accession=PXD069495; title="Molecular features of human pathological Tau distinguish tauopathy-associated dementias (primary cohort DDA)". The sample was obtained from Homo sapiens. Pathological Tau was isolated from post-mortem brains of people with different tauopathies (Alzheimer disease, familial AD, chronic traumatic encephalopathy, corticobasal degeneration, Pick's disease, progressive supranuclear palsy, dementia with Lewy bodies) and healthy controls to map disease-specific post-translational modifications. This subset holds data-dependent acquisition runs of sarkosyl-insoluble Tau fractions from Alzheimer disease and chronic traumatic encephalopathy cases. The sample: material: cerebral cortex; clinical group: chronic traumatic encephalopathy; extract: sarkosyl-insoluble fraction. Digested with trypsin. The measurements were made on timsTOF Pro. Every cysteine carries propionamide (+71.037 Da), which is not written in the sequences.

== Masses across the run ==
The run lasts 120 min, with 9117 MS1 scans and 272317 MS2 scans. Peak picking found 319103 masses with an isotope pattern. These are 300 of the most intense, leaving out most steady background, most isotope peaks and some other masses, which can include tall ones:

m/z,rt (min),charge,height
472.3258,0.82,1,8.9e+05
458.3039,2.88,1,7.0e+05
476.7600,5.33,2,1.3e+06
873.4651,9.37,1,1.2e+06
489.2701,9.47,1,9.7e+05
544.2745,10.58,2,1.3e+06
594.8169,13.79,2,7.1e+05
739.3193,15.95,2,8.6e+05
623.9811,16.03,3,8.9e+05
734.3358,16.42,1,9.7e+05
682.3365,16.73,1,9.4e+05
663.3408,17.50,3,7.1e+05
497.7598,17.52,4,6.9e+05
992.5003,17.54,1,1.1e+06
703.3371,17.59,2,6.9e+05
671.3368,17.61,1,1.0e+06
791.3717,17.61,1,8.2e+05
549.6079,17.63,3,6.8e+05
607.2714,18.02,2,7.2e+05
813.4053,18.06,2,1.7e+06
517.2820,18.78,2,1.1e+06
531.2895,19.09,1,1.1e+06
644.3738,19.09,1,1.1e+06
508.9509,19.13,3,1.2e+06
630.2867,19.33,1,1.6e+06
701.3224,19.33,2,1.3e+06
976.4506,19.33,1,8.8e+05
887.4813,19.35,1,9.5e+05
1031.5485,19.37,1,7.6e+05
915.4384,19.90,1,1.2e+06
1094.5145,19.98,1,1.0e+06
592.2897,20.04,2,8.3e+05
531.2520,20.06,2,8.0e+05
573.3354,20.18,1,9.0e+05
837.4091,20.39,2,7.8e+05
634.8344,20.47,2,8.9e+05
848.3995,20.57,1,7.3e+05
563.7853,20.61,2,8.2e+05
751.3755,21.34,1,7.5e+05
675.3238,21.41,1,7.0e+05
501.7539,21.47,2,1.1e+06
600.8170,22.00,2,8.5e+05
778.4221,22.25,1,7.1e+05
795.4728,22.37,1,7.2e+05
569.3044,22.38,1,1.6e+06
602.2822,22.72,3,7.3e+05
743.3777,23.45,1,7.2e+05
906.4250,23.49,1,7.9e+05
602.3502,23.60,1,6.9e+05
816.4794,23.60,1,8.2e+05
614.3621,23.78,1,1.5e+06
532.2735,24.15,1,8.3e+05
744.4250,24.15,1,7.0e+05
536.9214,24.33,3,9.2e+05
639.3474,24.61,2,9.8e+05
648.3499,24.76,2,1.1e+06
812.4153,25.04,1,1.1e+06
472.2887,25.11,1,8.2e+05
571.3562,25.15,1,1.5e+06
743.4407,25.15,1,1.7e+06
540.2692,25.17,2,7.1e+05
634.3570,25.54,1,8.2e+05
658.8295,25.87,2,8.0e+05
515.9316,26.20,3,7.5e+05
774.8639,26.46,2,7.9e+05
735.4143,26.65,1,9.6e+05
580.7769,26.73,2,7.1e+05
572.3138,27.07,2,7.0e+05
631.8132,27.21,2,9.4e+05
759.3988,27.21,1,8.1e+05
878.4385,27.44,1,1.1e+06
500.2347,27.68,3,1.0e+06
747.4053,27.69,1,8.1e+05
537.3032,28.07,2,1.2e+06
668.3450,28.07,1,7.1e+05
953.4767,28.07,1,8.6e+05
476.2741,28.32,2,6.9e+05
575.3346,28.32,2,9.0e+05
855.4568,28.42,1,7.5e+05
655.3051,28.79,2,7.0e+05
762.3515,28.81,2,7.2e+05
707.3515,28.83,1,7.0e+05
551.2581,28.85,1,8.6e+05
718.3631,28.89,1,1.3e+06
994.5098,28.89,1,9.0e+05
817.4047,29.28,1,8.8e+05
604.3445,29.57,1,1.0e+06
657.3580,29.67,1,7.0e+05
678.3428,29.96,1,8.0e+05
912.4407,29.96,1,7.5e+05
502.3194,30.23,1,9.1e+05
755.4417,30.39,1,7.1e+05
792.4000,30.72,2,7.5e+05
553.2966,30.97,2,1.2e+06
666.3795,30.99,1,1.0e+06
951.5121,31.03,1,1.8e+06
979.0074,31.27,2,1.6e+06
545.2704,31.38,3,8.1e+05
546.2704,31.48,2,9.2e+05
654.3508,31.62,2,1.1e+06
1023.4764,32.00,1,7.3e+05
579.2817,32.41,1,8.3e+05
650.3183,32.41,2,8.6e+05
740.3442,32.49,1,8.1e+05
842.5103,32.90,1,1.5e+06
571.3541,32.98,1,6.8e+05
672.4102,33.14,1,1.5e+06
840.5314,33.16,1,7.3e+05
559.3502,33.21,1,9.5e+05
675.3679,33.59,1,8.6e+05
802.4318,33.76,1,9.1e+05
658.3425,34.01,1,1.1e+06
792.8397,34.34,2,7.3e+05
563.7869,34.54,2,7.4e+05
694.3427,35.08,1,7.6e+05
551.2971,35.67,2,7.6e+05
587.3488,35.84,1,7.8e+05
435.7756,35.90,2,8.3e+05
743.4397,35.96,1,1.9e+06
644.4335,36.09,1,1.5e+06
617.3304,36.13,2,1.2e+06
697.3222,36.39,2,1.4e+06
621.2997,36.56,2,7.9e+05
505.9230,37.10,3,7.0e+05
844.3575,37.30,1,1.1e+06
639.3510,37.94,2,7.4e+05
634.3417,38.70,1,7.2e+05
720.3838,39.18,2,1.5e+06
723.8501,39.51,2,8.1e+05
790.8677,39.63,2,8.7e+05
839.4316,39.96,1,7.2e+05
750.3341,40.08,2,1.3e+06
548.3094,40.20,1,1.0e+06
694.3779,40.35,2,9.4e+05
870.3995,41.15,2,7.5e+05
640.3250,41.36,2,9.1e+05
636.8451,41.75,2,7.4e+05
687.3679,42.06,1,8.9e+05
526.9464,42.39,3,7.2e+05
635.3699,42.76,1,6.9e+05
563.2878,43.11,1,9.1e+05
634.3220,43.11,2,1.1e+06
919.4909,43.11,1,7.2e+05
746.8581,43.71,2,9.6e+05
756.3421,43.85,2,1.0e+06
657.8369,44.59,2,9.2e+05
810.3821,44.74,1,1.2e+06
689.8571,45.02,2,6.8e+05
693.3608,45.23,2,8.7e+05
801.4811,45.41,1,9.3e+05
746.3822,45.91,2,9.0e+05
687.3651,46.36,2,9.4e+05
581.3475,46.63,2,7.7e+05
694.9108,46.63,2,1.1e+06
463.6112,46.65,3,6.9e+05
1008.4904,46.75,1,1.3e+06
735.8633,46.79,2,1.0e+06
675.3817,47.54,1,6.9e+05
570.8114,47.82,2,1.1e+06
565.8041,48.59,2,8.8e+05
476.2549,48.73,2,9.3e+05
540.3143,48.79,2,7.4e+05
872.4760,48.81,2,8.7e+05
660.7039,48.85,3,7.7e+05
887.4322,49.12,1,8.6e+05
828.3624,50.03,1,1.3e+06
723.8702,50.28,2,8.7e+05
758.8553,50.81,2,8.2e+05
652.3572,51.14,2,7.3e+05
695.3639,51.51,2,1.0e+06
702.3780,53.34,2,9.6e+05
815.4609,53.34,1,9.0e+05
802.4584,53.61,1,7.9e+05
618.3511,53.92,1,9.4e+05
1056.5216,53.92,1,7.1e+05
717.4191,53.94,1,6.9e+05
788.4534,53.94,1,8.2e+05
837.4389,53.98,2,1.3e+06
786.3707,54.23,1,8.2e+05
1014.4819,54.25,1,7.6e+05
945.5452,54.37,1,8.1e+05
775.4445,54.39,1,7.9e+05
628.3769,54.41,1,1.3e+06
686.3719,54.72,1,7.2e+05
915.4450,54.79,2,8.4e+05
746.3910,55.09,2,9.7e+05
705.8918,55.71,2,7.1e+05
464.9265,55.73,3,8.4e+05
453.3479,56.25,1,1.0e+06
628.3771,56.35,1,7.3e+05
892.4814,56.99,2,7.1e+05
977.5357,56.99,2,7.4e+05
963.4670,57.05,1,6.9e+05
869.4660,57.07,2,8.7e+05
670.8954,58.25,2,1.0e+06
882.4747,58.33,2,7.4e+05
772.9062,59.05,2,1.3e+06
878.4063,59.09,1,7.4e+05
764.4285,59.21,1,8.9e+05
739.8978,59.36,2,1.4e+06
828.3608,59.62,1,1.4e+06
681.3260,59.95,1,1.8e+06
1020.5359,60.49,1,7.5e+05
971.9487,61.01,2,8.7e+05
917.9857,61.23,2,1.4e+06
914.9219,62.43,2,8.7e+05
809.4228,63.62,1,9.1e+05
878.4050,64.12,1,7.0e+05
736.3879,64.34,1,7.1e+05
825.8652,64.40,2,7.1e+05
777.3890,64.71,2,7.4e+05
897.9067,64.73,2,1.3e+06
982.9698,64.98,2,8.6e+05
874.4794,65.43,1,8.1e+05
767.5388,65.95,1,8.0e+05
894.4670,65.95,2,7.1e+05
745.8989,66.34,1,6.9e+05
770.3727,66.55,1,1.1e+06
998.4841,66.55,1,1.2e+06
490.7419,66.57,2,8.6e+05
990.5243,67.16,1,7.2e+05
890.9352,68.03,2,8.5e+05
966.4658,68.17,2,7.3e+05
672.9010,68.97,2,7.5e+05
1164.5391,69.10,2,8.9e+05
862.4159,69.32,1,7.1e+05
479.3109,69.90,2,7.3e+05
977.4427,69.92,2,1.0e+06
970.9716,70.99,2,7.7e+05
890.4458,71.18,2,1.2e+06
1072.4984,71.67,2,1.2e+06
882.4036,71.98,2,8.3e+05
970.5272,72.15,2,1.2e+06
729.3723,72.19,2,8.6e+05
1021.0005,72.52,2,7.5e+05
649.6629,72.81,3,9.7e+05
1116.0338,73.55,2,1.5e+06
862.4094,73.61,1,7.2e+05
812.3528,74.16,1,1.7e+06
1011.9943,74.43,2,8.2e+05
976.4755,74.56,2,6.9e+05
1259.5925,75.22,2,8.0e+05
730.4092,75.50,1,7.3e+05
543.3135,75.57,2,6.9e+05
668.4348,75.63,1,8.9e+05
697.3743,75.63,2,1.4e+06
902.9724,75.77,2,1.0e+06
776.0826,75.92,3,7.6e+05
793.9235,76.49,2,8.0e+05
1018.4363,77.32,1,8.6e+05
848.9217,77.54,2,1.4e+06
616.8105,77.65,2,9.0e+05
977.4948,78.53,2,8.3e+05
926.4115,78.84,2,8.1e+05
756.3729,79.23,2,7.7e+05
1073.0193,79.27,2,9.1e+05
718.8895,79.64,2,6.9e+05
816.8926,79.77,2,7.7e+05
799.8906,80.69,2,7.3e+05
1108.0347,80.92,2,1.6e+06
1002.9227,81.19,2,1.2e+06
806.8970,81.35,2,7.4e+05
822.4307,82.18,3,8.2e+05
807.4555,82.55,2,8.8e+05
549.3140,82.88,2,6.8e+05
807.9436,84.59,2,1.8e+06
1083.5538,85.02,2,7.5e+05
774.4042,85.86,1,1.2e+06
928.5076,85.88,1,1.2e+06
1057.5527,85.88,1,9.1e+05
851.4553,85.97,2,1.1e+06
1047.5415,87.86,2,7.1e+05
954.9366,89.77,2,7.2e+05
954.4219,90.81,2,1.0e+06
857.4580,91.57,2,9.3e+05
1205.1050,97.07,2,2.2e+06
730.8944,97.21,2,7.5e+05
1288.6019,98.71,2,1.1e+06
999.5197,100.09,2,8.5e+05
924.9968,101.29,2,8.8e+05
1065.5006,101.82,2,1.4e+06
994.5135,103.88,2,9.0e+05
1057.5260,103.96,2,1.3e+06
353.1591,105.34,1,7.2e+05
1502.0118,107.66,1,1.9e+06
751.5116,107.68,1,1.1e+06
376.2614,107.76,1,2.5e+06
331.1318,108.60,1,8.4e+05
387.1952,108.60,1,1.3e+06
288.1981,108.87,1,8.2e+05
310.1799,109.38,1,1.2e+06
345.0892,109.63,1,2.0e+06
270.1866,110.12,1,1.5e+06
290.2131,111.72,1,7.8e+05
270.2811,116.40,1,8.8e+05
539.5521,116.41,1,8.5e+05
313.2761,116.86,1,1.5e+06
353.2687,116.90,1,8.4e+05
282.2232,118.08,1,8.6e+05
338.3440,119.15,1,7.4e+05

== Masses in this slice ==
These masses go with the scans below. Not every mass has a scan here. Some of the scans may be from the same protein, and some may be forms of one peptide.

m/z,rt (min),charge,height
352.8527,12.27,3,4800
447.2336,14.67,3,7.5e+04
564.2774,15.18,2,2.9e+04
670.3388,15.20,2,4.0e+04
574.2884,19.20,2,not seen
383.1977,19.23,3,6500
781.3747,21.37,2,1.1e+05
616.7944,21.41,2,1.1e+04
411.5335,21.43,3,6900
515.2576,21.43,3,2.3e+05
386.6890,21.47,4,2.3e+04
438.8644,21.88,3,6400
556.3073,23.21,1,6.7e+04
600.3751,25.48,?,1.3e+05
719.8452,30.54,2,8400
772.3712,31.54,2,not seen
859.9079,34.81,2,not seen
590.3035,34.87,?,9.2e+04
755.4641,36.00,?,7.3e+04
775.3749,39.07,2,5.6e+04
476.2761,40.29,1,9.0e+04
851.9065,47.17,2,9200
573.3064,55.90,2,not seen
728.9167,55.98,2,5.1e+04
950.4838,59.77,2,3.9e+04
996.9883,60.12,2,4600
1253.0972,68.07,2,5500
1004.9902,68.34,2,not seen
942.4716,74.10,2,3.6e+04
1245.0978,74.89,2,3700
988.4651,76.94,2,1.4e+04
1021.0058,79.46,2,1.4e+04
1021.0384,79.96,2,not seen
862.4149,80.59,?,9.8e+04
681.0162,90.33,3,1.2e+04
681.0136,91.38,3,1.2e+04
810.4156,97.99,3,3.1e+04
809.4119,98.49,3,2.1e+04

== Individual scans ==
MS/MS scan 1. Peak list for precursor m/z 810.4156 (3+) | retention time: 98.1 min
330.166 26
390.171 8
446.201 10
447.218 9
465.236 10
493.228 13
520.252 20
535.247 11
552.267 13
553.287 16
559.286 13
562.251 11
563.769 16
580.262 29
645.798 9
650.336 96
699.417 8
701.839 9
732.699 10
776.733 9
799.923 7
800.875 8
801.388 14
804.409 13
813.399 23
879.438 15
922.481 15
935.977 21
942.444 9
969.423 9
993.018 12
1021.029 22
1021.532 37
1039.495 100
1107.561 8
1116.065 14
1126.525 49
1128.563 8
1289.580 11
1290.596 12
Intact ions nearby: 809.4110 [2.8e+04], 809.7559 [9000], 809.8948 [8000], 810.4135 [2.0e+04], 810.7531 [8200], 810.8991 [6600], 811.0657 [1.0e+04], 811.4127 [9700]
Ions assigned:
  922.481 y(7)
  879.438 y(14)++
  935.977 y(15)++
  1021.029 y(17)++
  1116.065 y(18)++
  776.733 y(19)+++
  446.201 b(4)
  559.286 b(5)
  1107.561 y(18)-NH3++
  804.409 parent-H2O+++
  1021.532 y(17)++ 13C
Proposed peptide: TPW[+3.9949]GIIEVENLNHCEFALLR
Chance of being right: 40%
Next best: another sequence or form, 60%
Protein: Neuronal-specific septin-3 (SEPTIN3, Q9UH03), if the peptide is right

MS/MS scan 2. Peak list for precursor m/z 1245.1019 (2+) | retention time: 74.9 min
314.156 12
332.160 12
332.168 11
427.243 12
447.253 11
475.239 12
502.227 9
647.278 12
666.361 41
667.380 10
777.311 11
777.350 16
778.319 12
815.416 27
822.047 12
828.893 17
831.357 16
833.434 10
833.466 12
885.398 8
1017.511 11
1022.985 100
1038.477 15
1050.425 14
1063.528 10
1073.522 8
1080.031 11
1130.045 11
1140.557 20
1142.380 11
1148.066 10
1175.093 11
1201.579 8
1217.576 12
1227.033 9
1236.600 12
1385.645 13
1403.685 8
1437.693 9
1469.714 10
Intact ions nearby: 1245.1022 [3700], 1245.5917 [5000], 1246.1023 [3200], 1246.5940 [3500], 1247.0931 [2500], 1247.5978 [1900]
Ions assigned:
  828.893 y(16)++
  1022.985 y(19)++
  1130.045 y(21)++
  332.160 b(3)
  833.434 b(7)
  1403.685 b(13)
  314.156 b(3)-H2O
  427.243 b(4)-H2O
  815.416 b(7)-H2O
  1140.557 b(10)-H2O
  1385.645 b(13)-H2O
  1236.600 parent-NH3++
Proposed peptide: VMTIPYQPMPASSPVICAGGQDR
Chance of being right: 60%
Next best: another sequence or form, 40%
Protein: Poly(rC)-binding protein 1 (PCBP1, Q15365), if the peptide is right

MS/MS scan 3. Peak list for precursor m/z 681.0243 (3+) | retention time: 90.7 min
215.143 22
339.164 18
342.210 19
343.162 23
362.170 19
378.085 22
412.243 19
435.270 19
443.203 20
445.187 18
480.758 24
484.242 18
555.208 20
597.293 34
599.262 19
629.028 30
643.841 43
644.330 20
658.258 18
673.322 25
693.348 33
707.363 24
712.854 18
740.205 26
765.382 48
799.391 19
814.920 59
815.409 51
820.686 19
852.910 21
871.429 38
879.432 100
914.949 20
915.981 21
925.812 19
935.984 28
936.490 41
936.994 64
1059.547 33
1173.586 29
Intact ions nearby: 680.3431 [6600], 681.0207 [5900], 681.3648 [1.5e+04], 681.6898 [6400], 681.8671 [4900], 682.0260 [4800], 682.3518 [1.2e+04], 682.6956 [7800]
Ions assigned:
  1059.547 y(8)
  1173.586 y(9)
  643.841 y(10)++
  765.382 y(12)++
  814.920 y(13)++
  935.984 y(15)++
  343.162 internal VEN
  936.490 y(15)++ 13C
  936.994 y(15)++ 13C2
Proposed peptide: GIIEVENLNHCEFALLR
Chance of being right: 90%
Next best: -
Protein: Neuronal-specific septin-3 (SEPTIN3, Q9UH03)

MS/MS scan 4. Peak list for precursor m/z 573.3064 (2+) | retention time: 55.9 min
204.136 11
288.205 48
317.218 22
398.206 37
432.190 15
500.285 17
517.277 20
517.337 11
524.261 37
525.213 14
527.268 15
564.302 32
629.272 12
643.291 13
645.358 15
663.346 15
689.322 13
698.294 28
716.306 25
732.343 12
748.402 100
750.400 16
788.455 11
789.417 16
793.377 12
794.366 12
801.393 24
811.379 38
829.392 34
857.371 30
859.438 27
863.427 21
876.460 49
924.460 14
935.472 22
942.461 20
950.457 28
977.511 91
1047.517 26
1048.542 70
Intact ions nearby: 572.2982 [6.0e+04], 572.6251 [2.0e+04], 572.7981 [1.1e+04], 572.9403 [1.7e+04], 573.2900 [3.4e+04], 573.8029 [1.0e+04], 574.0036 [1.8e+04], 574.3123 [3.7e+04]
Ions assigned:
  204.136 y(2)
  317.218 y(3)
  517.337 y(5)
  748.402 y(7)
  876.460 y(8)
  977.511 y(9)
  1048.542 y(10)
  398.206 b(4)
  629.272 b(6)
  716.306 b(7)
  829.392 b(8)
  942.461 b(9)
  859.438 y(8)-NH3
  698.294 b(7)-H2O
  811.379 b(8)-H2O
  924.460 b(9)-H2O
  801.393 a(8)
  564.302 parent-H2O++
  432.190 internal CGSL
Proposed peptide: PATQCGSLIGK
Chance of being right: 99%
Next best: -
Protein: Poly(rC)-binding protein 1 (PCBP1, Q15365)

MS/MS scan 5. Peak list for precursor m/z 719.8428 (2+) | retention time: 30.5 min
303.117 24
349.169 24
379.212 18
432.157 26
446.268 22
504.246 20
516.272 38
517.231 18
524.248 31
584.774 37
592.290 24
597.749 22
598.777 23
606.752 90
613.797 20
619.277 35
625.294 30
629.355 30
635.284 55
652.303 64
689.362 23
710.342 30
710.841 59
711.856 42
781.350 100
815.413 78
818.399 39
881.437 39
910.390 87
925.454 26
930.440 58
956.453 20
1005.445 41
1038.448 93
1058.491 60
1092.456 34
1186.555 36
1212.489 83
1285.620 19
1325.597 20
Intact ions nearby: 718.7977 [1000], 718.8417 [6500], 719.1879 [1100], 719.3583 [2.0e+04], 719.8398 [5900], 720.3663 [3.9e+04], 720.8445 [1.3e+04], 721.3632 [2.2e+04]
Ions assigned:
  524.248 y(4)
  652.303 y(5)
  781.350 y(6)
  910.390 y(7)
  1038.448 y(8)
  1212.489 y(9)
  606.752 y(9)++
  1325.597 y(10)
  635.284 y(5)-NH3
  597.749 y(9)-H2O++
  710.841 parent-H2O++
  432.157 internal CQE
Proposed peptide: ILCQEEQDAYR
Chance of being right: 99%
Next best: -
Protein: Lys-63-specific deubiquitinase BRCC36 (BRCC3, P46736)

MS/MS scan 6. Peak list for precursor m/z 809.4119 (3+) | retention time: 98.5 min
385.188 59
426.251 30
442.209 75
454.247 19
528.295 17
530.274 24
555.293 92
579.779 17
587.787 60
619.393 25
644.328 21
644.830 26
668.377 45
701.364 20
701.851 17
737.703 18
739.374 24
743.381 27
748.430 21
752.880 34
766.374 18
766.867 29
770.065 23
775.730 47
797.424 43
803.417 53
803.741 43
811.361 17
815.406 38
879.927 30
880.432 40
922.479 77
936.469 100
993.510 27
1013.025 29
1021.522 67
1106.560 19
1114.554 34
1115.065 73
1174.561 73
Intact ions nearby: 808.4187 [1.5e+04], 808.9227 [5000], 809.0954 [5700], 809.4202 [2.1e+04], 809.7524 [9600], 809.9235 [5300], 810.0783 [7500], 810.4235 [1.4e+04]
Ions assigned:
  619.393 y(5)
  748.430 y(6)
  922.479 y(7)
  530.274 y(8)++
  1174.561 y(9)
  587.787 y(9)++
  644.328 y(10)++
  815.406 y(13)++
  879.927 y(14)++
  936.469 y(15)++
  1021.522 y(17)++
  1114.554 y(18)++
  743.381 y(18)+++
  775.730 y(19)+++
  385.188 b(3)
  442.209 b(4)
  555.293 b(5)
  668.377 b(6)
  797.424 b(7)
  752.880 b(13)++
  803.741 parent-NH3+++
  454.247 internal PWGI
  644.830 y(10)++ 13C
  880.432 y(14)++ 13C
  1115.065 y(18)++ 13C
Proposed peptide: TPWGIIEVENLN[+0.9840]HCEFALLR
Chance of being right: 98%
Next best: -
Protein: Neuronal-specific septin-3 (SEPTIN3, Q9UH03)

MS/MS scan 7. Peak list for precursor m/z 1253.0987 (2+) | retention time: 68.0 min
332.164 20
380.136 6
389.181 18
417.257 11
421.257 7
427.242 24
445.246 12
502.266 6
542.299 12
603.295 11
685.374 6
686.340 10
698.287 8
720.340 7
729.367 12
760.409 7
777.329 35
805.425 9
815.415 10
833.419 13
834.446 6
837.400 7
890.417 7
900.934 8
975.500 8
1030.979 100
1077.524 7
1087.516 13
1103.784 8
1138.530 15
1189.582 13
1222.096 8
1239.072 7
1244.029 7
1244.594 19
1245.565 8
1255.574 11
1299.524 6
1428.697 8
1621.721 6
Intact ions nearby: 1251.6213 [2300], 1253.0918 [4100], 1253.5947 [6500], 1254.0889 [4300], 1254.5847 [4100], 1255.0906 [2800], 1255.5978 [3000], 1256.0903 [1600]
Ions assigned:
  603.295 y(6)
  777.329 y(7)
  890.417 y(8)
  1428.697 y(14)
  900.934 y(17)++
  1030.979 y(19)++
  1087.516 y(20)++
  332.164 b(3)
  445.246 b(4)
  542.299 b(5)
  833.419 b(7)
  1077.524 b(9)
  427.242 b(4)-H2O
  815.415 b(7)-H2O
  805.425 a(7)
  1244.594 parent-NH3++
  389.181 internal PYQ
  502.266 internal IPYQ
Proposed peptide: VMTIPYQPM[+15.9949]PASSPVICAGGQDR
Chance of being right: 90%
Next best: -
Protein: Poly(rC)-binding protein 1 (PCBP1, Q15365)

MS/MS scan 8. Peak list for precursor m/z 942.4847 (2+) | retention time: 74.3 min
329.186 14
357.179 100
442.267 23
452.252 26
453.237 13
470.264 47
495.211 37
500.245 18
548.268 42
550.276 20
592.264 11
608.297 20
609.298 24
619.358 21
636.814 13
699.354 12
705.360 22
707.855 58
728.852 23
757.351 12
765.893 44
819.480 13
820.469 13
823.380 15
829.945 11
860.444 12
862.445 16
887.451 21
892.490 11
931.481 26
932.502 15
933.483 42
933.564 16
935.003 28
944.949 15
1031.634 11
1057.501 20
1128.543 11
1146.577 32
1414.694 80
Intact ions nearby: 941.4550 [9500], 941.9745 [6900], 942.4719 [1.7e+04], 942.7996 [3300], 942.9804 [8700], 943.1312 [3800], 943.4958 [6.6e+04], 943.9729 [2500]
Ions assigned:
  705.360 y(6)
  932.502 y(8)
  1414.694 y(13)
  707.855 y(13)++
  357.179 b(3)
  470.264 b(4)
  452.252 b(4)-H2O
  453.237 b(4)-NH3
  329.186 a(3)
  442.267 a(4)
  933.483 parent-H2O++
Proposed peptide: QDLLPADQAQVLNEMAK
Chance of being right: 90%
Next best: -
Protein: Protein TMED8 (TMED8, Q6PL24)
Probably co-isolated: NATNVEQAFMTM[+15.9949]AAEIK (2+), giving b(5) 500.245, b(7) 757.351, y(9) 1057.501, y(10) 1128.543

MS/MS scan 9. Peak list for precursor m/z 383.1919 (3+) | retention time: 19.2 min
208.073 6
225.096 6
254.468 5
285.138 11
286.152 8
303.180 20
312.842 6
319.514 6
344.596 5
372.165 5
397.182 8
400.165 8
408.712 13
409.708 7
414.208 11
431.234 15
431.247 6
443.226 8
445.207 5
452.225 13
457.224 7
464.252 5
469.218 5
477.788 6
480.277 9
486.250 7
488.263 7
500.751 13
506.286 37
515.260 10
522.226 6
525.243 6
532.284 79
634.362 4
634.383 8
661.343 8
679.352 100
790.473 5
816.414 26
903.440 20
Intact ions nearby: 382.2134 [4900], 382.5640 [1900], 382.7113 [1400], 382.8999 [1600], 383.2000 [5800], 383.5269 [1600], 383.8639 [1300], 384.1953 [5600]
Ions assigned:
  303.180 y(2)
  431.234 y(3)
  532.284 y(4)
  679.352 y(5)
  816.414 y(6)
  408.712 y(6)++
  903.440 y(7)
  452.225 y(7)++
  500.751 y(8)++
  469.218 b(4)
  286.152 y(2)-NH3
  414.208 y(3)-NH3
  515.260 y(4)-NH3
  661.343 y(5)-H2O
  443.226 y(7)-H2O++
  225.096 internal SH
  372.165 internal SHF
Proposed peptide: FPSHFTQQR
Chance of being right: 99%
Next best: -
Protein: E3 ubiquitin-protein ligase HUWE1 (HUWE1, Q7Z6Z7)

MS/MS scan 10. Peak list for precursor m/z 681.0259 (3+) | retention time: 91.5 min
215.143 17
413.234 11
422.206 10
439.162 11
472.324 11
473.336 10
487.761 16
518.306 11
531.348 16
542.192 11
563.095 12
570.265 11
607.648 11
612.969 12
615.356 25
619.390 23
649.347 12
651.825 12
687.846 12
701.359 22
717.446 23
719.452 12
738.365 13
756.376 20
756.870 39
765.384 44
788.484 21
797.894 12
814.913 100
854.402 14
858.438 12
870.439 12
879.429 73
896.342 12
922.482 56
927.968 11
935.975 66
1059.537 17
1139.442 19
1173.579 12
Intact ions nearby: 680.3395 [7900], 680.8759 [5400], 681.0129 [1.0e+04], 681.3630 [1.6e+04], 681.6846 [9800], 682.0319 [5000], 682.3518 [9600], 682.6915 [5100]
The same precursor as scan 3. Recurring here: that scan's y(8), y(9), y(12)++, y(13)++ and y(15)++.
Ions assigned:
  472.324 y(4)
  619.390 y(5)
  922.482 y(7)
  1059.537 y(8)
  1173.579 y(9)
  765.384 y(12)++
  814.913 y(13)++
  879.429 y(14)++
  935.975 y(15)++
  413.234 b(4)
  756.376 y(12)-H2O++
  756.870 y(12)-NH3++
  870.439 y(14)-H2O++
  738.365 b(7)-NH3
Proposed peptide: GIIEVENLNHCEFALLR
Chance of being right: 99%
Next best: -
Protein: Neuronal-specific septin-3 (SEPTIN3, Q9UH03)

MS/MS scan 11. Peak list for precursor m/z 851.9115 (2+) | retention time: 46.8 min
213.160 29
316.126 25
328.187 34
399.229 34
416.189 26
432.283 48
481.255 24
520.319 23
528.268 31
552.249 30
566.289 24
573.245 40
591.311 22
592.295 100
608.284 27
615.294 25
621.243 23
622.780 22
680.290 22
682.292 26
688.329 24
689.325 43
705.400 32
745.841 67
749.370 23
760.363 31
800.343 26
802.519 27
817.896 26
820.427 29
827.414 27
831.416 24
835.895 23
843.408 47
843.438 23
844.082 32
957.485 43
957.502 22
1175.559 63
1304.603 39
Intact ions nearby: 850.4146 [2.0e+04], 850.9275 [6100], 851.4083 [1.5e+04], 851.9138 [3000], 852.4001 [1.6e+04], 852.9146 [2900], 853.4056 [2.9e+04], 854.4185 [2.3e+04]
Ions assigned:
  432.283 y(4)
  705.400 y(6)
  820.427 y(7)
  957.485 y(8)
  1175.559 y(10)
  1304.603 y(11)
  688.329 y(12)++
  745.841 y(13)++
  213.160 b(2)
  328.187 b(3)
  399.229 b(4)
  528.268 b(5)
  615.294 b(6)
  843.408 parent-NH3++
Proposed peptide: VLDAESMHDCVSVVK
Chance of being right: 99%
Next best: -
Protein: E3 ubiquitin-protein ligase HUWE1 (HUWE1, Q7Z6Z7)

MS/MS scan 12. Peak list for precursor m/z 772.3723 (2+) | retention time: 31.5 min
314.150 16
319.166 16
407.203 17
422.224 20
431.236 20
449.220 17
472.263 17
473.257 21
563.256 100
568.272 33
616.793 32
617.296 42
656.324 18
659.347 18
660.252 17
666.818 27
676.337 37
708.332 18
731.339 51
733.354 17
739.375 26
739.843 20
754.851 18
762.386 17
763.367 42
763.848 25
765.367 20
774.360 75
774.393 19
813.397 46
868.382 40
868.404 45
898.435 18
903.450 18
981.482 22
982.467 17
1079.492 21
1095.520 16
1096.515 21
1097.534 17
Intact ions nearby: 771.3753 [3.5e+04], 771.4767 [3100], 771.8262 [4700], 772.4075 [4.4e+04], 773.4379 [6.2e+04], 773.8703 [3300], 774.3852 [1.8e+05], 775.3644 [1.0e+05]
Ions assigned:
  568.272 y(4)
  731.339 y(5)
  868.404 y(6)
  981.482 y(7)
  1095.520 y(8)
  616.793 y(9)++
  449.220 b(4)
  563.256 b(5)
  676.337 b(6)
  813.397 b(7)
  407.203 b(7)++
  708.332 y(11)-NH3++
  763.367 parent-H2O++
  763.848 parent-NH3++
  617.296 y(9)++ 13C
  1096.515 y(8) 13C
Proposed peptide: [-18.0106]-EVTHNIHYETYR
Chance of being right: 60%
Next best: another sequence or form, 40%
Protein: Neuronal-specific septin-3 (SEPTIN3, Q9UH03), if the peptide is right

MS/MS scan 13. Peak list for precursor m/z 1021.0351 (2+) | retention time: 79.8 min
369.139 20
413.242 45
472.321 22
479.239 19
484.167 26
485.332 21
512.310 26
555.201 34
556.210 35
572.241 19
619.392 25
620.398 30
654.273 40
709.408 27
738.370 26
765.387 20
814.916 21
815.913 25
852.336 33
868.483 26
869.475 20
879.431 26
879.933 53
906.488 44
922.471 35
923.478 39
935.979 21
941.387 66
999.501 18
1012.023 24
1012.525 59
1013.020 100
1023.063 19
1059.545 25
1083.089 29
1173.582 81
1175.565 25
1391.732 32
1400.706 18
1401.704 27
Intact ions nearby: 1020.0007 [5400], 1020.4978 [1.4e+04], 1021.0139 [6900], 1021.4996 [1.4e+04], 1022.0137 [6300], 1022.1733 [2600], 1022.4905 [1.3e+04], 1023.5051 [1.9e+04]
Same neutral mass as scan 10, in a different charge state, but 12 min earlier. The peaks in common include scan 10's y(5), y(7), y(8), y(9), y(12)++, y(13)++, y(14)++ and y(15)++.
Ions assigned:
  472.321 y(4)
  619.392 y(5)
  922.471 y(7)
  1059.545 y(8)
  1173.582 y(9)
  1400.706 y(11)
  765.387 y(12)++
  814.916 y(13)++
  879.431 y(14)++
  935.979 y(15)++
  413.242 b(4)
  512.310 b(5)
  868.483 b(8)
  738.370 b(7)-NH3
  1012.023 parent-H2O++
  1012.525 parent-NH3++
  479.239 internal NLNH
  555.201 internal NHCE
  879.933 y(14)++ 13C
  923.478 y(7) 13C
  1013.020 parent-NH3++ 13C
  1401.704 y(11) 13C
Proposed peptide: GIIEVENLNHCEFALLR
Chance of being right: 99%
Next best: -
Protein: Neuronal-specific septin-3 (SEPTIN3, Q9UH03)

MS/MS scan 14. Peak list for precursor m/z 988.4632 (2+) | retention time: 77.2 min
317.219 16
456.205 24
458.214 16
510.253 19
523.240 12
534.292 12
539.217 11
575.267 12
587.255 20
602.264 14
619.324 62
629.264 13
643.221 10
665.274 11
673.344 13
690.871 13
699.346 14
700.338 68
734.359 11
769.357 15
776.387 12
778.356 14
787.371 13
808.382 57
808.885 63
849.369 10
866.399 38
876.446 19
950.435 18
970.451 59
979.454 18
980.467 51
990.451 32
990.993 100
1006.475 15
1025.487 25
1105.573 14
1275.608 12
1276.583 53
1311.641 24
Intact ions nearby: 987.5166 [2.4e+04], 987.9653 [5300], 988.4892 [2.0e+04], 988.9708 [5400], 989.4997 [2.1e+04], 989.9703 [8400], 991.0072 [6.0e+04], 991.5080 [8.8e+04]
Ions assigned:
  510.253 y(4)
  970.451 y(8)
  1311.641 y(11)
  665.274 b(5)
  778.356 b(6)
  1006.475 b(8)
  979.454 parent-H2O++
Proposed peptide: TCFNQLDLPAYESFEK
Chance of being right: 70%
Next best: another sequence or form, 30%
Protein: E3 ubiquitin-protein ligase HUWE1 (HUWE1, Q7Z6Z7), if the peptide is right

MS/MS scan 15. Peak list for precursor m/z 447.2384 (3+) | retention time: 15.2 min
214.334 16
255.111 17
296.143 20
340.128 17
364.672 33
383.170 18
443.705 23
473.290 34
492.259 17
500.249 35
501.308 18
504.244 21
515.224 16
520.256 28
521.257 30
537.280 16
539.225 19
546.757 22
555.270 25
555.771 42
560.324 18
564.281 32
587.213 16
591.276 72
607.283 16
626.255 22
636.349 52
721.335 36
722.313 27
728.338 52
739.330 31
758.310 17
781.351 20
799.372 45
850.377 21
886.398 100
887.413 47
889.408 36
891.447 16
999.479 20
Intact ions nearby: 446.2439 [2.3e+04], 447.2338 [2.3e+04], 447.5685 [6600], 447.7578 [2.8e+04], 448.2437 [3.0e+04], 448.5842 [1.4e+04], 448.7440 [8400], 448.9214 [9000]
Ions assigned:
  504.244 y(4)
  591.276 y(5)
  296.143 y(5)++
  728.338 y(6)
  364.672 y(6)++
  799.372 y(7)
  886.398 y(8)
  443.705 y(8)++
  999.479 y(9)
  500.249 y(9)++
  564.281 y(10)++
  555.270 y(10)-H2O++
  555.771 y(10)-NH3++
  340.128 internal HSD
  383.170 internal SAHS
Proposed peptide: LVQISAHSDQNK
Chance of being right: 99%
Next best: -
Protein: Rho GTPase-activating protein 1 (ARHGAP1, Q07960)

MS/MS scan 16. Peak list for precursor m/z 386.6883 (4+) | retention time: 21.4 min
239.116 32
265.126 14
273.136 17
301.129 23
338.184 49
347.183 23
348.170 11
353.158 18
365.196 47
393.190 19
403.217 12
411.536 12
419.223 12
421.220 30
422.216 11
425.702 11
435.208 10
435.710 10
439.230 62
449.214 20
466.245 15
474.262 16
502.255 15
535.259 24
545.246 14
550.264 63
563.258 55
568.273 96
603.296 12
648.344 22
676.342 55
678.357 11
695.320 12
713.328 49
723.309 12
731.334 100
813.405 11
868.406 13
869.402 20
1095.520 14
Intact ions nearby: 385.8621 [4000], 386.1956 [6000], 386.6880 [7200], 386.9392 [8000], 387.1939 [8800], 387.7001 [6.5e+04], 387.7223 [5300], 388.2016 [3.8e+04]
Ions assigned:
  338.184 y(2)
  439.230 y(3)
  568.273 y(4)
  731.334 y(5)
  868.406 y(6)
  1095.520 y(8)
  411.536 y(9)+++
  449.214 b(4)
  563.258 b(5)
  676.342 b(6)
  813.405 b(7)
  421.220 y(3)-H2O
  550.264 y(4)-H2O
  713.328 y(5)-H2O
  425.702 y(6)-H2O++
  545.246 b(5)-H2O
  535.259 a(5)
  648.344 a(6)
  239.116 internal TH
  273.136 internal HY-CO
  301.129 internal HY
  353.158 internal THN
  365.196 internal HNI
  466.245 internal THNI
  502.255 internal HNIH
Proposed peptide: [-18.0106]-EVTHNIHYETYR
Chance of being right: 75%
Next best: another sequence or form, 25%
Protein: Neuronal-specific septin-3 (SEPTIN3, Q9UH03), if the peptide is right

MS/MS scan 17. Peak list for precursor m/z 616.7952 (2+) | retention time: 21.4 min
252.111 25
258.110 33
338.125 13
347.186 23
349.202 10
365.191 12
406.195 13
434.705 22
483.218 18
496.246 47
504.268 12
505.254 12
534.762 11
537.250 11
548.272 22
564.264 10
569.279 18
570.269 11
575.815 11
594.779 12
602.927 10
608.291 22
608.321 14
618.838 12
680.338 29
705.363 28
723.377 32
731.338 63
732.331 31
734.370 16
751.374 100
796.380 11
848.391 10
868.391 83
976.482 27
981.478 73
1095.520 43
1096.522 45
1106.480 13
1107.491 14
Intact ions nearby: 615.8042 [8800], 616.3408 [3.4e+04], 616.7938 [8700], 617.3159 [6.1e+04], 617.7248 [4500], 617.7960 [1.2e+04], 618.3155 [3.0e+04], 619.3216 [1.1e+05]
Ions assigned:
  731.338 y(5)
  868.391 y(6)
  434.705 y(6)++
  981.478 y(7)
  1095.520 y(8)
  548.272 y(8)++
  252.111 b(2)
  365.191 b(3)
  347.186 b(3)-H2O
  608.291 parent-NH3++
  1096.522 y(8) 13C
Proposed peptide: HNIHYETYR
Chance of being right: 95%
Next best: -
Protein: Neuronal-specific septin-3 (SEPTIN3, Q9UH03)

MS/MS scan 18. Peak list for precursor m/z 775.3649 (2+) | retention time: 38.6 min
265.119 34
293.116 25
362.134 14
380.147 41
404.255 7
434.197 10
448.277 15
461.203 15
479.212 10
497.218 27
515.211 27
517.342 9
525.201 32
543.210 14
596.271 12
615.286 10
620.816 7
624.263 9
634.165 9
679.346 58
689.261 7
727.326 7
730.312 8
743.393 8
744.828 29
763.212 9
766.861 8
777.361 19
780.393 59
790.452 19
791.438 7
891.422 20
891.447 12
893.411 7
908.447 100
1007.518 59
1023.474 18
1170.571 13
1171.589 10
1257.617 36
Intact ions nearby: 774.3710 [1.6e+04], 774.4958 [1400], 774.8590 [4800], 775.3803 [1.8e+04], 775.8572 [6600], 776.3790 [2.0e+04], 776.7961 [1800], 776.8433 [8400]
Ions assigned:
  448.277 y(4)
  679.346 y(6)
  780.393 y(7)
  908.447 y(8)
  1007.518 y(9)
  1170.571 y(10)
  1257.617 y(11)
  293.116 b(2)
  380.147 b(3)
  543.210 b(4)
  891.422 y(8)-NH3
  362.134 b(3)-H2O
  525.201 b(4)-H2O
  624.263 b(5)-H2O
  265.119 a(2)
  515.211 a(4)
  479.212 internal ESYV
Proposed peptide: YESYVQTGCTSLK
Chance of being right: 99%
Next best: -
Protein: Katanin p80 WD40 repeat-containing subunit B1 (KATNB1, Q9BVA0)

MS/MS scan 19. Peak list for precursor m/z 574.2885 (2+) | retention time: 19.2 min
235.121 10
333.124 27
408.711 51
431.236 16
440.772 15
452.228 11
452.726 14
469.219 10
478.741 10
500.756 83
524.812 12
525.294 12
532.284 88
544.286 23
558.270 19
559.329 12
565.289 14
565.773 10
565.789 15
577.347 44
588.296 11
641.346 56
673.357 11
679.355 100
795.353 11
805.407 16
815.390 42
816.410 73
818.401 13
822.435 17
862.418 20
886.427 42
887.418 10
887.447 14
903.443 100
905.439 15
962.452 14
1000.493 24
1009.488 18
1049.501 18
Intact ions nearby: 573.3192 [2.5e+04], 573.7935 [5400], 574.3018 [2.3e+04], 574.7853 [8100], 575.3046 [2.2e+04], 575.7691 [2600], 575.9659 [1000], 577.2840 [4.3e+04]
Same neutral mass as scan 9, at another charge and at about the same time. The peaks in common include that scan's y(3), y(4), y(5), y(6), y(6)++, y(7), y(7)++ and y(8)++.
Ions assigned:
  431.236 y(3)
  532.284 y(4)
  679.355 y(5)
  816.410 y(6)
  408.711 y(6)++
  903.443 y(7)
  452.228 y(7)++
  1000.493 y(8)
  500.756 y(8)++
  469.219 b(4)
  886.427 y(7)-NH3
  565.289 parent-H2O++
  565.773 parent-NH3++
  565.789 parent-H2O++ 13C
Proposed peptide: FPSHFTQQR
Chance of being right: 99%
Next best: -
Protein: E3 ubiquitin-protein ligase HUWE1 (HUWE1, Q7Z6Z7)

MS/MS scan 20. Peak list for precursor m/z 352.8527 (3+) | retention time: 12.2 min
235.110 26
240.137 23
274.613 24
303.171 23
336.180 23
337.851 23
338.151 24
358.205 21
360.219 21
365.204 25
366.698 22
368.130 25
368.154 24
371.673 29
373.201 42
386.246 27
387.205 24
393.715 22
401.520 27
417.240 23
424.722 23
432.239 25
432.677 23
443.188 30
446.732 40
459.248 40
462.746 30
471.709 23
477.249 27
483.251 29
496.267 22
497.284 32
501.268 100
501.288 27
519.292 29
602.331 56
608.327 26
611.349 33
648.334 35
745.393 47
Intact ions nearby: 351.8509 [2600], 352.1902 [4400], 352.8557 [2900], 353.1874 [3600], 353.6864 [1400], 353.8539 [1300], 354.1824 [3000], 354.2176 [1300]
Ions assigned: -
Proposed peptide: no confident match

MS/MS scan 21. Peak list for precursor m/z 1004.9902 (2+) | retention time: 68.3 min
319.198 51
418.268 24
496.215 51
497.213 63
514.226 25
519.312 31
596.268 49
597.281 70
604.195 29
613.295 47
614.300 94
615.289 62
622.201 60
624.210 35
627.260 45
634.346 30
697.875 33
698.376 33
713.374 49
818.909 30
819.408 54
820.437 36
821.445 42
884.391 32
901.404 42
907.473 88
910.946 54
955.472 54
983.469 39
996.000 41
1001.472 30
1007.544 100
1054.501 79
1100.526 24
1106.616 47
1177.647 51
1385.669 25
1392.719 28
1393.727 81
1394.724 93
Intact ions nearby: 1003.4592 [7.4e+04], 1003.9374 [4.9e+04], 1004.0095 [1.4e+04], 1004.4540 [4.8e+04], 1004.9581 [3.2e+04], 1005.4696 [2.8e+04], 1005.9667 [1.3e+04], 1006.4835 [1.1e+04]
Ions assigned:
  713.374 y(6)
  1054.501 y(9)
  818.909 y(15)++
  910.946 y(17)++
  955.472 b(10)
  819.408 y(15)++ 13C
Proposed peptide: TSPSPDSLGLPEDPCLGPR
Chance of being right: 60%
Next best: another sequence or form, 40%
Protein: Capping protein, Arp2/3 and myosin-I linker protein 2 (CARMIL2, Q6F5E8), if the peptide is right

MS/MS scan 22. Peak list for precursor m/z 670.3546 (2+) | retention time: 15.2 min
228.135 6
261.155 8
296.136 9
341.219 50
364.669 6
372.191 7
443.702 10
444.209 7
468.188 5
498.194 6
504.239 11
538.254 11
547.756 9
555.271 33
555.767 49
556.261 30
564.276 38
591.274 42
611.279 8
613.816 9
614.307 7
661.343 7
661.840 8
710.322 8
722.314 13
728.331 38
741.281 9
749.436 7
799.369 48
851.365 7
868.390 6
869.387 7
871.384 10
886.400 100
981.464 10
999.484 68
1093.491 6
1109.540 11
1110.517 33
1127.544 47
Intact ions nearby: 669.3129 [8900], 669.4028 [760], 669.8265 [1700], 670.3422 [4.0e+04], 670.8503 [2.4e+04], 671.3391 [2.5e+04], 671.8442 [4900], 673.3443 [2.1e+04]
Same neutral mass as scan 15, at another charge and at about the same time. The peaks in common include scan 15's y(5), y(6), y(6)++, y(7), y(8), y(8)++, y(9) and y(10)++.
Ions assigned:
  261.155 y(2)
  504.239 y(4)
  591.274 y(5)
  728.331 y(6)
  364.669 y(6)++
  799.369 y(7)
  886.400 y(8)
  443.702 y(8)++
  999.484 y(9)
  1127.544 y(10)
  564.276 y(10)++
  613.816 y(11)++
  341.219 b(3)
  749.436 b(7)
  372.191 y(3)-NH3
  710.322 y(6)-H2O
  868.390 y(8)-H2O
  1109.540 y(10)-H2O
  1110.517 y(10)-NH3
  555.271 y(10)-H2O++
  555.767 y(10)-NH3++
  661.343 parent-H2O++
  661.840 parent-NH3++
  228.135 internal VQ
  296.136 internal SAH
  869.387 y(8)-H2O 13C
Proposed peptide: LVQISAHSDQNK
Chance of being right: 99%
Next best: -
Protein: Rho GTPase-activating protein 1 (ARHGAP1, Q07960)

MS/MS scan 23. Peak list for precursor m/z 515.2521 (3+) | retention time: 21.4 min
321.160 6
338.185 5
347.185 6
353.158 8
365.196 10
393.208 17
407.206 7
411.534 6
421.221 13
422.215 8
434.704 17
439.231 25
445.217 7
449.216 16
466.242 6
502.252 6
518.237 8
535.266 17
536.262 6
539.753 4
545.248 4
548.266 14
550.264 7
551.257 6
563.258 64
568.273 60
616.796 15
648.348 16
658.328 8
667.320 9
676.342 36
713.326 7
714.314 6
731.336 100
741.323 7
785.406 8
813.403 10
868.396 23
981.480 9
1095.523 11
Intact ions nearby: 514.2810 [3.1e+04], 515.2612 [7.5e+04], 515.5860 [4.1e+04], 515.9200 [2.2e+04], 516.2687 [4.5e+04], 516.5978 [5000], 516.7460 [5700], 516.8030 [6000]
Relative to scan 17, the neutral mass is about 311.16 Da heavier. The two peak together, so the shorter may have broken off the longer in the ion source. Shared peaks include that scan's y(5), y(6), y(6)++, y(7), y(8) and y(8)++. Shifted by that mass: that scan's b(2) to 563.258 (b(5) here), b(3) to 676.342 (b(6) here).
Ions assigned:
  338.185 y(2)
  439.231 y(3)
  568.273 y(4)
  731.336 y(5)
  868.396 y(6)
  434.704 y(6)++
  981.480 y(7)
  1095.523 y(8)
  548.266 y(8)++
  616.796 y(9)++
  411.534 y(9)+++
  667.320 y(10)++
  445.217 y(10)+++
  449.216 b(4)
  563.258 b(5)
  676.342 b(6)
  813.403 b(7)
  407.206 b(7)++
  321.160 y(2)-NH3
  421.221 y(3)-H2O
  550.264 y(4)-H2O
  713.326 y(5)-H2O
  714.314 y(5)-NH3
  539.753 y(8)-NH3++
  545.248 b(5)-H2O
  658.328 b(6)-H2O
  535.266 a(5)
  648.348 a(6)
  785.406 a(7)
  353.158 internal THN
  365.196 internal HNI
  466.242 internal THNI
  502.252 internal HNIH
Proposed peptide: [-18.0106]-EVTHNIHYETYR
Chance of being right: 75%
Next best: another sequence or form, 25%
Protein: Neuronal-specific septin-3 (SEPTIN3, Q9UH03), if the peptide is right

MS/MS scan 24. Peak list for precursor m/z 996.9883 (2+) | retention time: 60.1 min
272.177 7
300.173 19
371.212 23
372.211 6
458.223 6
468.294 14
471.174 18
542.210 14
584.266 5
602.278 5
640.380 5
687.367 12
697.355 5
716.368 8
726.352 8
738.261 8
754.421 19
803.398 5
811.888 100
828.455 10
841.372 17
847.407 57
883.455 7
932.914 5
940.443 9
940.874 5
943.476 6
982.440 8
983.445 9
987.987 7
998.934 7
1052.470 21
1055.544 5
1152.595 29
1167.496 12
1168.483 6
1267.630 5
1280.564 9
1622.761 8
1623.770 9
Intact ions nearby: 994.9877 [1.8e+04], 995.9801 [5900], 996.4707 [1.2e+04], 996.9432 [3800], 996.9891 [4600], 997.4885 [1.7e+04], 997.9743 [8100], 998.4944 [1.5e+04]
Ions assigned:
  468.294 y(4)
  640.380 y(6)
  754.421 y(8)
  883.455 y(9)
  1055.544 y(11)
  1152.595 y(12)
  1267.630 y(13)
  811.888 y(16)++
  847.407 y(17)++
  940.443 y(18)++
  300.173 b(2)
  371.212 b(3)
  726.352 b(6)
  841.372 b(7)
  1622.761 b(16)
  272.177 a(2)
  987.987 parent-H2O++
  471.174 internal PEED
  1623.770 b(16) 13C
Proposed peptide: LWAPEEDPATEGGATPVPR
Chance of being right: 99%
Next best: -
Protein: Capping protein, Arp2/3 and myosin-I linker protein 2 (CARMIL2, Q6F5E8)

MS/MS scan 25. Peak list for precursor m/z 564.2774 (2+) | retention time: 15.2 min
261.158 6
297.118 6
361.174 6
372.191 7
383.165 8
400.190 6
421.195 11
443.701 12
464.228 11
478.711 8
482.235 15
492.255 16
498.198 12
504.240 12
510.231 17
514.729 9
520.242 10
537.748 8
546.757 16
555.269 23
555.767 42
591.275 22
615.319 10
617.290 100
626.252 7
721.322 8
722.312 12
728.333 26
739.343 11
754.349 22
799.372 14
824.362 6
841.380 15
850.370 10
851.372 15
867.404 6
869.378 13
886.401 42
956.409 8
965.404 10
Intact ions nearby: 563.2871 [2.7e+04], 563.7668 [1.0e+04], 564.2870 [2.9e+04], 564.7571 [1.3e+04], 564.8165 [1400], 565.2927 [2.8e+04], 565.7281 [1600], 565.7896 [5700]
Against scan 15, the neutral mass is about 212.15 Da lighter. Recurring here: that scan's y(4), y(5), y(6), y(7), y(8) and y(8)++.
Ions assigned:
  261.158 y(2)
  504.240 y(4)
  591.275 y(5)
  728.333 y(6)
  799.372 y(7)
  400.190 y(7)++
  886.401 y(8)
  443.701 y(8)++
  739.343 b(7)
  867.404 b(8)
  372.191 y(3)-NH3
  869.378 y(8)-NH3
  520.242 b(5)-NH3
  721.322 b(7)-H2O
  722.312 b(7)-NH3
  361.174 b(7)-H2O++
  850.370 b(8)-NH3
  555.269 parent-H2O++
  555.767 parent-NH3++
Proposed peptide: QISAHSDQNK
Chance of being right: 99%
Next best: -
Protein: Rho GTPase-activating protein 1 (ARHGAP1, Q07960)

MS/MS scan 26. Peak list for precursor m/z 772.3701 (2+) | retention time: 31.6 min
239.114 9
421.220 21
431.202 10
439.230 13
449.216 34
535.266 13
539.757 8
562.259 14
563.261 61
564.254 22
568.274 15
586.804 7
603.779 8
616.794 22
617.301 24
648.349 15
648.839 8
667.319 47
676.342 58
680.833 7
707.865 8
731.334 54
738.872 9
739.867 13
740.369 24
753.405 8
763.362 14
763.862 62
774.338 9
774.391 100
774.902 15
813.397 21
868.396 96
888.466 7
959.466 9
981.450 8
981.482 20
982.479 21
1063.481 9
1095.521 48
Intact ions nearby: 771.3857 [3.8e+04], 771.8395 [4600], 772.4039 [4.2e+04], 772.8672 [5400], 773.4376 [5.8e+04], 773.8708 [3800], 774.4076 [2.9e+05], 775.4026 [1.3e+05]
Relative to scan 17, the neutral mass is about 311.15 Da heavier. Recurring here: that scan's y(5), y(6), y(7) and y(8). Moved by the same mass: that scan's b(2) to 563.261 (b(5) here), b(3) to 676.342 (b(6) here).
Ions assigned:
  439.230 y(3)
  568.274 y(4)
  731.334 y(5)
  868.396 y(6)
  981.482 y(7)
  1095.521 y(8)
  616.794 y(9)++
  667.319 y(10)++
  449.216 b(4)
  563.261 b(5)
  676.342 b(6)
  813.397 b(7)
  603.779 b(10)++
  421.220 y(3)-H2O
  539.757 y(8)-NH3++
  431.202 b(4)-H2O
  535.266 a(5)
  648.349 a(6)
  763.362 parent-H2O++
  763.862 parent-NH3++
  239.114 internal TH
  982.479 y(7) 13C
Proposed peptide: [-18.0106]-EVTHNIHYETYR
Chance of being right: 65%
Next best: another sequence or form, 35%
Protein: Neuronal-specific septin-3 (SEPTIN3, Q9UH03), if the peptide is right

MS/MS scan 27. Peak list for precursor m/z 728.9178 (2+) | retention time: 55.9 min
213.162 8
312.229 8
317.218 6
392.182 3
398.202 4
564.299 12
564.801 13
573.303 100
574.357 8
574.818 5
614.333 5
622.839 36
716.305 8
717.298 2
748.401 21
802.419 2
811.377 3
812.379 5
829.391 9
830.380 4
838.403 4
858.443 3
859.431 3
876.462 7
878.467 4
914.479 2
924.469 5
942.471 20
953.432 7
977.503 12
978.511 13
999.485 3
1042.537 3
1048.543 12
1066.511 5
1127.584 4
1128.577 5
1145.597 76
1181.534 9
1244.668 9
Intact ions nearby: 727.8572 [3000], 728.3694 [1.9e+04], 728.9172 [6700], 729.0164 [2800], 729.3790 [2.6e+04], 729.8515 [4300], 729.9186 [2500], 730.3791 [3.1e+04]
Compared with scan 4, this peptide measures about 311.22 Da heavier. The peaks in common include scan 4's y(3), y(7), y(8), y(9) and y(10).
Ions assigned:
  317.218 y(3)
  574.357 y(6)
  748.401 y(7)
  876.462 y(8)
  977.503 y(9)
  1048.543 y(10)
  1145.597 y(11)
  573.303 y(11)++
  1244.668 y(12)
  622.839 y(12)++
  213.162 b(2)
  312.229 b(3)
  858.443 y(8)-H2O
  859.431 y(8)-NH3
  1127.584 y(11)-H2O
  1128.577 y(11)-NH3
  564.299 y(11)-H2O++
  398.202 internal PATQ
  564.801 y(11)-H2O++ 13C
  978.511 y(9) 13C
Proposed peptide: LVVPATQCGSLIGK
Chance of being right: 99%
Next best: -
Protein: Poly(rC)-binding protein 1 (PCBP1, Q15365)
Probably co-isolated: LYDLDNDGYITR (2+), giving b(3) 392.182, y(7) 838.403, y(8) 953.432, y(9) 1066.511

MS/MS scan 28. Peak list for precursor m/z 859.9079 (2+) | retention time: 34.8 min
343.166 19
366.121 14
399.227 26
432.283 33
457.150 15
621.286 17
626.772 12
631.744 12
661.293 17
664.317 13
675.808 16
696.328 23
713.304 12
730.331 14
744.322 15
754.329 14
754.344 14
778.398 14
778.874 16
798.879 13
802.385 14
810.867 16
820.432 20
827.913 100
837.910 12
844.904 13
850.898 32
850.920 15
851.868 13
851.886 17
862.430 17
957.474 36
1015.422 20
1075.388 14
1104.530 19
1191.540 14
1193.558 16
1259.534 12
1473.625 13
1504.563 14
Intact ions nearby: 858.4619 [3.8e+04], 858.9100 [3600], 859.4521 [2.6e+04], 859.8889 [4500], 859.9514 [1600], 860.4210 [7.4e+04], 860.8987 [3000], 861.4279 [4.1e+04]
Relative to scan 11, this peptide measures about 15.99 Da heavier. Shared peaks include scan 11's b(4), y(4), y(7) and y(8). Moved by the same mass, divided by the ion's charge: scan 11's y(10) to 1191.540, y(12)++ to 696.328.
Ions assigned:
  432.283 y(4)
  820.432 y(7)
  957.474 y(8)
  1104.530 y(9)
  1191.540 y(10)
  696.328 y(12)++
  399.227 b(4)
  1473.625 b(13)
  744.322 b(7)-H2O
  827.913 parent-CH4SO++
  850.898 parent-H2O++
Proposed peptide: VLDAESM[+15.9949]HDCVSVVK
Chance of being right: 99%
Next best: -
Protein: E3 ubiquitin-protein ligase HUWE1 (HUWE1, Q7Z6Z7)

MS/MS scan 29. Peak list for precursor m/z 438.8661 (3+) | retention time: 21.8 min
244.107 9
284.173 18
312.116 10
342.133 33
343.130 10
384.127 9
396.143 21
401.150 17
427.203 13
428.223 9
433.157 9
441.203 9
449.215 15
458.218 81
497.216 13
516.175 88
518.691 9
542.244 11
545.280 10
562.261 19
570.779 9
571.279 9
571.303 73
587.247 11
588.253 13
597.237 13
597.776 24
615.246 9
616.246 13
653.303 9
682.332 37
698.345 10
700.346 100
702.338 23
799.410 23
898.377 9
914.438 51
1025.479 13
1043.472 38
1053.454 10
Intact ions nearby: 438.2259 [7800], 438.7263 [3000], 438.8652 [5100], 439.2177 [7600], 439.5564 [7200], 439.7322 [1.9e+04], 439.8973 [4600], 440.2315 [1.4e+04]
Ions assigned:
  284.173 y(2)
  458.218 y(3)
  571.303 y(4)
  700.346 y(5)
  799.410 y(6)
  914.438 y(7)
  1043.472 y(8)
  570.779 y(9)++
  401.150 b(3)
  516.175 b(4)
  615.246 b(5)
  682.332 y(5)-H2O
  449.215 y(7)-NH3++
  1025.479 y(8)-H2O
  562.261 y(9)-NH3++
  597.237 b(5)-H2O
  587.247 a(5)
  312.116 internal CH
  342.133 internal PED
  571.279 y(9)++ 13C
Proposed peptide: CPEDVELCHK
Chance of being right: 99%
Next best: -
Protein: Asparaginyl-tRNA synthetase (NARS2, Q96I59)

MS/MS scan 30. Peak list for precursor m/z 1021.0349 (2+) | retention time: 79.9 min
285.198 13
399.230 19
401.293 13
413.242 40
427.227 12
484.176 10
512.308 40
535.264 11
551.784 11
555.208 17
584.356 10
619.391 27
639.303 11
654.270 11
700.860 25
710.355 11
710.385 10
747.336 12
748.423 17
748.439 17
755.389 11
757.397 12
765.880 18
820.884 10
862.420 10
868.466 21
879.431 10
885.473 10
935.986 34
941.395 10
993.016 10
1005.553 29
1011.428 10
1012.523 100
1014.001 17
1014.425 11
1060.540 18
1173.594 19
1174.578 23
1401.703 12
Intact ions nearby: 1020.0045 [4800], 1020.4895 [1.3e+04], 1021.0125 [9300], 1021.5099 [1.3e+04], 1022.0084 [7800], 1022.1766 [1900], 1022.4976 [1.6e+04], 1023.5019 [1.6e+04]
Same precursor as scan 13 and at about the same time. The peaks in common include that scan's b(4), b(5), b(8), y(5), y(9), y(14)++ and y(15)++.
Ions assigned:
  401.293 y(3)
  619.391 y(5)
  748.439 y(6)
  1173.594 y(9)
  700.860 y(11)++
  879.431 y(14)++
  935.986 y(15)++
  413.242 b(4)
  512.308 b(5)
  755.389 b(7)
  868.466 b(8)
  820.884 b(14)++
  551.784 b(10)-NH3++
  1012.523 parent-NH3++
Proposed peptide: GIIEVENLNHCEFALLR
Chance of being right: 99%
Next best: -
Protein: Neuronal-specific septin-3 (SEPTIN3, Q9UH03)

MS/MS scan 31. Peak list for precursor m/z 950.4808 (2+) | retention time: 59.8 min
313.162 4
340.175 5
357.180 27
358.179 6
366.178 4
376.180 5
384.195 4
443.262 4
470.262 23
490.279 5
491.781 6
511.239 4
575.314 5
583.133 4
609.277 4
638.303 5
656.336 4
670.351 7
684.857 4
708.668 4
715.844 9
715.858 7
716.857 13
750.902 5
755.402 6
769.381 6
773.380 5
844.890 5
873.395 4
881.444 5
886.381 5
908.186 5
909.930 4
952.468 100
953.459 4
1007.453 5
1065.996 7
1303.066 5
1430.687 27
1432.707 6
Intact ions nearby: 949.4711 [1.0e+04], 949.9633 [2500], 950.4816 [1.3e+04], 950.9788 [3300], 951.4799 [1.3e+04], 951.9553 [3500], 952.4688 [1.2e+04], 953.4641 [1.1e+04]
Compared with scan 8, this peptide measures about 15.99 Da heavier. The peaks in common include that scan's b(3) and b(4). Shifted by that mass, divided by the ion's charge: that scan's y(13) to 1430.687, y(13)++ to 715.844.
Ions assigned:
  1430.687 y(13)
  715.844 y(13)++
  357.180 b(3)
  470.262 b(4)
  881.444 b(8)
  952.468 b(9)
Proposed peptide: QDLLPADQAQVLNEM[+15.9949]AK
Chance of being right: 90%
Next best: -
Protein: Protein TMED8 (TMED8, Q6PL24)

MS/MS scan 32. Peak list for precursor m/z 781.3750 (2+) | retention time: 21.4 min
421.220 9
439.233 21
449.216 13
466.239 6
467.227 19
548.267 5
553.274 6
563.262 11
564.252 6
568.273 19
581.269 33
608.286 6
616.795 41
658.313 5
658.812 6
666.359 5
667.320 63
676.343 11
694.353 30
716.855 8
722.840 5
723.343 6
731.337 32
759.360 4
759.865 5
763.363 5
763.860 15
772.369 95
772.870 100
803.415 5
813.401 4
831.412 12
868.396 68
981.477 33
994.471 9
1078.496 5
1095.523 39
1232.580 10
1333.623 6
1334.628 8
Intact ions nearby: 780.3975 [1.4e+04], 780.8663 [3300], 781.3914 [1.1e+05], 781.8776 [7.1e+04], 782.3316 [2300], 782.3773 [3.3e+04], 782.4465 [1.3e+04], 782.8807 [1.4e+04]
Compared with scan 17, the neutral mass is about 329.16 Da heavier. The peaks in common include that scan's y(5), y(6), y(7), y(8) and y(8)++. Moved by the same mass: scan 17's b(2) to 581.269 (b(5) here), b(3) to 694.353 (b(6) here).
Ions assigned:
  439.233 y(3)
  568.273 y(4)
  731.337 y(5)
  868.396 y(6)
  981.477 y(7)
  1095.523 y(8)
  548.267 y(8)++
  1232.580 y(9)
  616.795 y(9)++
  1333.623 y(10)
  667.320 y(10)++
  716.855 y(11)++
  467.227 b(4)
  581.269 b(5)
  694.353 b(6)
  831.412 b(7)
  994.471 b(8)
  421.220 y(3)-H2O
  1078.496 y(8)-NH3
  608.286 y(9)-NH3++
  658.313 y(10)-H2O++
  658.812 y(10)-NH3++
  449.216 b(4)-H2O
  563.262 b(5)-H2O
  676.343 b(6)-H2O
  813.401 b(7)-H2O
  553.274 a(5)
  666.359 a(6)
  803.415 a(7)
  772.369 parent-H2O++
  466.239 internal THNI
  772.870 parent-H2O++ 13C
  1334.628 y(10) 13C
Proposed peptide: EVTHNIHYETYR
Chance of being right: 99%
Next best: -
Protein: Neuronal-specific septin-3 (SEPTIN3, Q9UH03)

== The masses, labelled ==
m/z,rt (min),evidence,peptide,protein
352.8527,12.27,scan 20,unknown,-
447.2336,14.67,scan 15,LVQISAHSDQNK,ARHGAP1
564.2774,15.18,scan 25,QISAHSDQNK,ARHGAP1
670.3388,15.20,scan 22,LVQISAHSDQNK,ARHGAP1
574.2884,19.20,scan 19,FPSHFTQQR,HUWE1
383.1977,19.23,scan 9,FPSHFTQQR,HUWE1
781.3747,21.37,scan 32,EVTHNIHYETYR,SEPTIN3
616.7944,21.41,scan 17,HNIHYETYR,SEPTIN3
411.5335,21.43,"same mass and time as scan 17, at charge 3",HNIHYETYR,SEPTIN3
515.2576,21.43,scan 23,[-18.0106]-EVTHNIHYETYR (uncertain),"SEPTIN3, if the peptide is right"
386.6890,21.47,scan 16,[-18.0106]-EVTHNIHYETYR (uncertain),"SEPTIN3, if the peptide is right"
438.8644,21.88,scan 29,CPEDVELCHK,NARS2
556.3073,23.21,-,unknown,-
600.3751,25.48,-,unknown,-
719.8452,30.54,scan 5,ILCQEEQDAYR,BRCC3
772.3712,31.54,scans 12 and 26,[-18.0106]-EVTHNIHYETYR (uncertain),"SEPTIN3, if the peptide is right"
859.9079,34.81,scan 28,VLDAESM[+15.9949]HDCVSVVK,HUWE1
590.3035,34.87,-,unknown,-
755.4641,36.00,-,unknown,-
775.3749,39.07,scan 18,YESYVQTGCTSLK,KATNB1
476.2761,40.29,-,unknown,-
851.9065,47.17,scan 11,VLDAESMHDCVSVVK,HUWE1
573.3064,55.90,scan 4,PATQCGSLIGK,PCBP1
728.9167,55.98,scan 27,LVVPATQCGSLIGK,PCBP1
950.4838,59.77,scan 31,QDLLPADQAQVLNEM[+15.9949]AK,TMED8
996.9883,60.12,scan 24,LWAPEEDPATEGGATPVPR,CARMIL2
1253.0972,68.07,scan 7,VMTIPYQPM[+15.9949]PASSPVICAGGQDR,PCBP1
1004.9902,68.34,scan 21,TSPSPDSLGLPEDPCLGPR (uncertain),"CARMIL2, if the peptide is right"
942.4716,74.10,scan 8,QDLLPADQAQVLNEMAK,TMED8
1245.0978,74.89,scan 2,VMTIPYQPMPASSPVICAGGQDR (uncertain),"PCBP1, if the peptide is right"
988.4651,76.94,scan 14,TCFNQLDLPAYESFEK (uncertain),"HUWE1, if the peptide is right"
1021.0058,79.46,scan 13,GIIEVENLNHCEFALLR,SEPTIN3
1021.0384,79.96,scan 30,GIIEVENLNHCEFALLR,SEPTIN3
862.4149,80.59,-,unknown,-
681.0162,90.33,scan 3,GIIEVENLNHCEFALLR,SEPTIN3
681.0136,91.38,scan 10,GIIEVENLNHCEFALLR,SEPTIN3
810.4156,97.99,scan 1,TPW[+3.9949]GIIEVENLNHCEFALLR (only a guess),"SEPTIN3, if the peptide is right"
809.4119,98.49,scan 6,TPWGIIEVENLN[+0.9840]HCEFALLR,SEPTIN3

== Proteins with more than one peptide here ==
- Scans 3, 6, 10, 13, 17, 30 and 32: 4 peptides of Neuronal-specific septin-3 (SEPTIN3, Q9UH03). These scans cover residues 282-301 and 314-325 of its 358 residues. Scans 1, 12, 16, 23 and 26 may belong here too.
- Scans 4, 7 and 27: 3 peptides of Poly(rC)-binding protein 1 (PCBP1, Q15365). These scans cover residues 102-115 and 178-200 of its 356 residues. Scan 2 may belong here too.
- Scans 9, 11, 19 and 28: 2 peptides of E3 ubiquitin-protein ligase HUWE1 (HUWE1, Q7Z6Z7). These scans cover residues 2657-2671 and 3347-3355 of its 4374 residues. Scan 14 may belong here too.
- Scans 15, 22 and 25: 2 peptides of Rho GTPase-activating protein 1 (ARHGAP1, Q07960). These scans cover residues 375-386 of its 439 residues.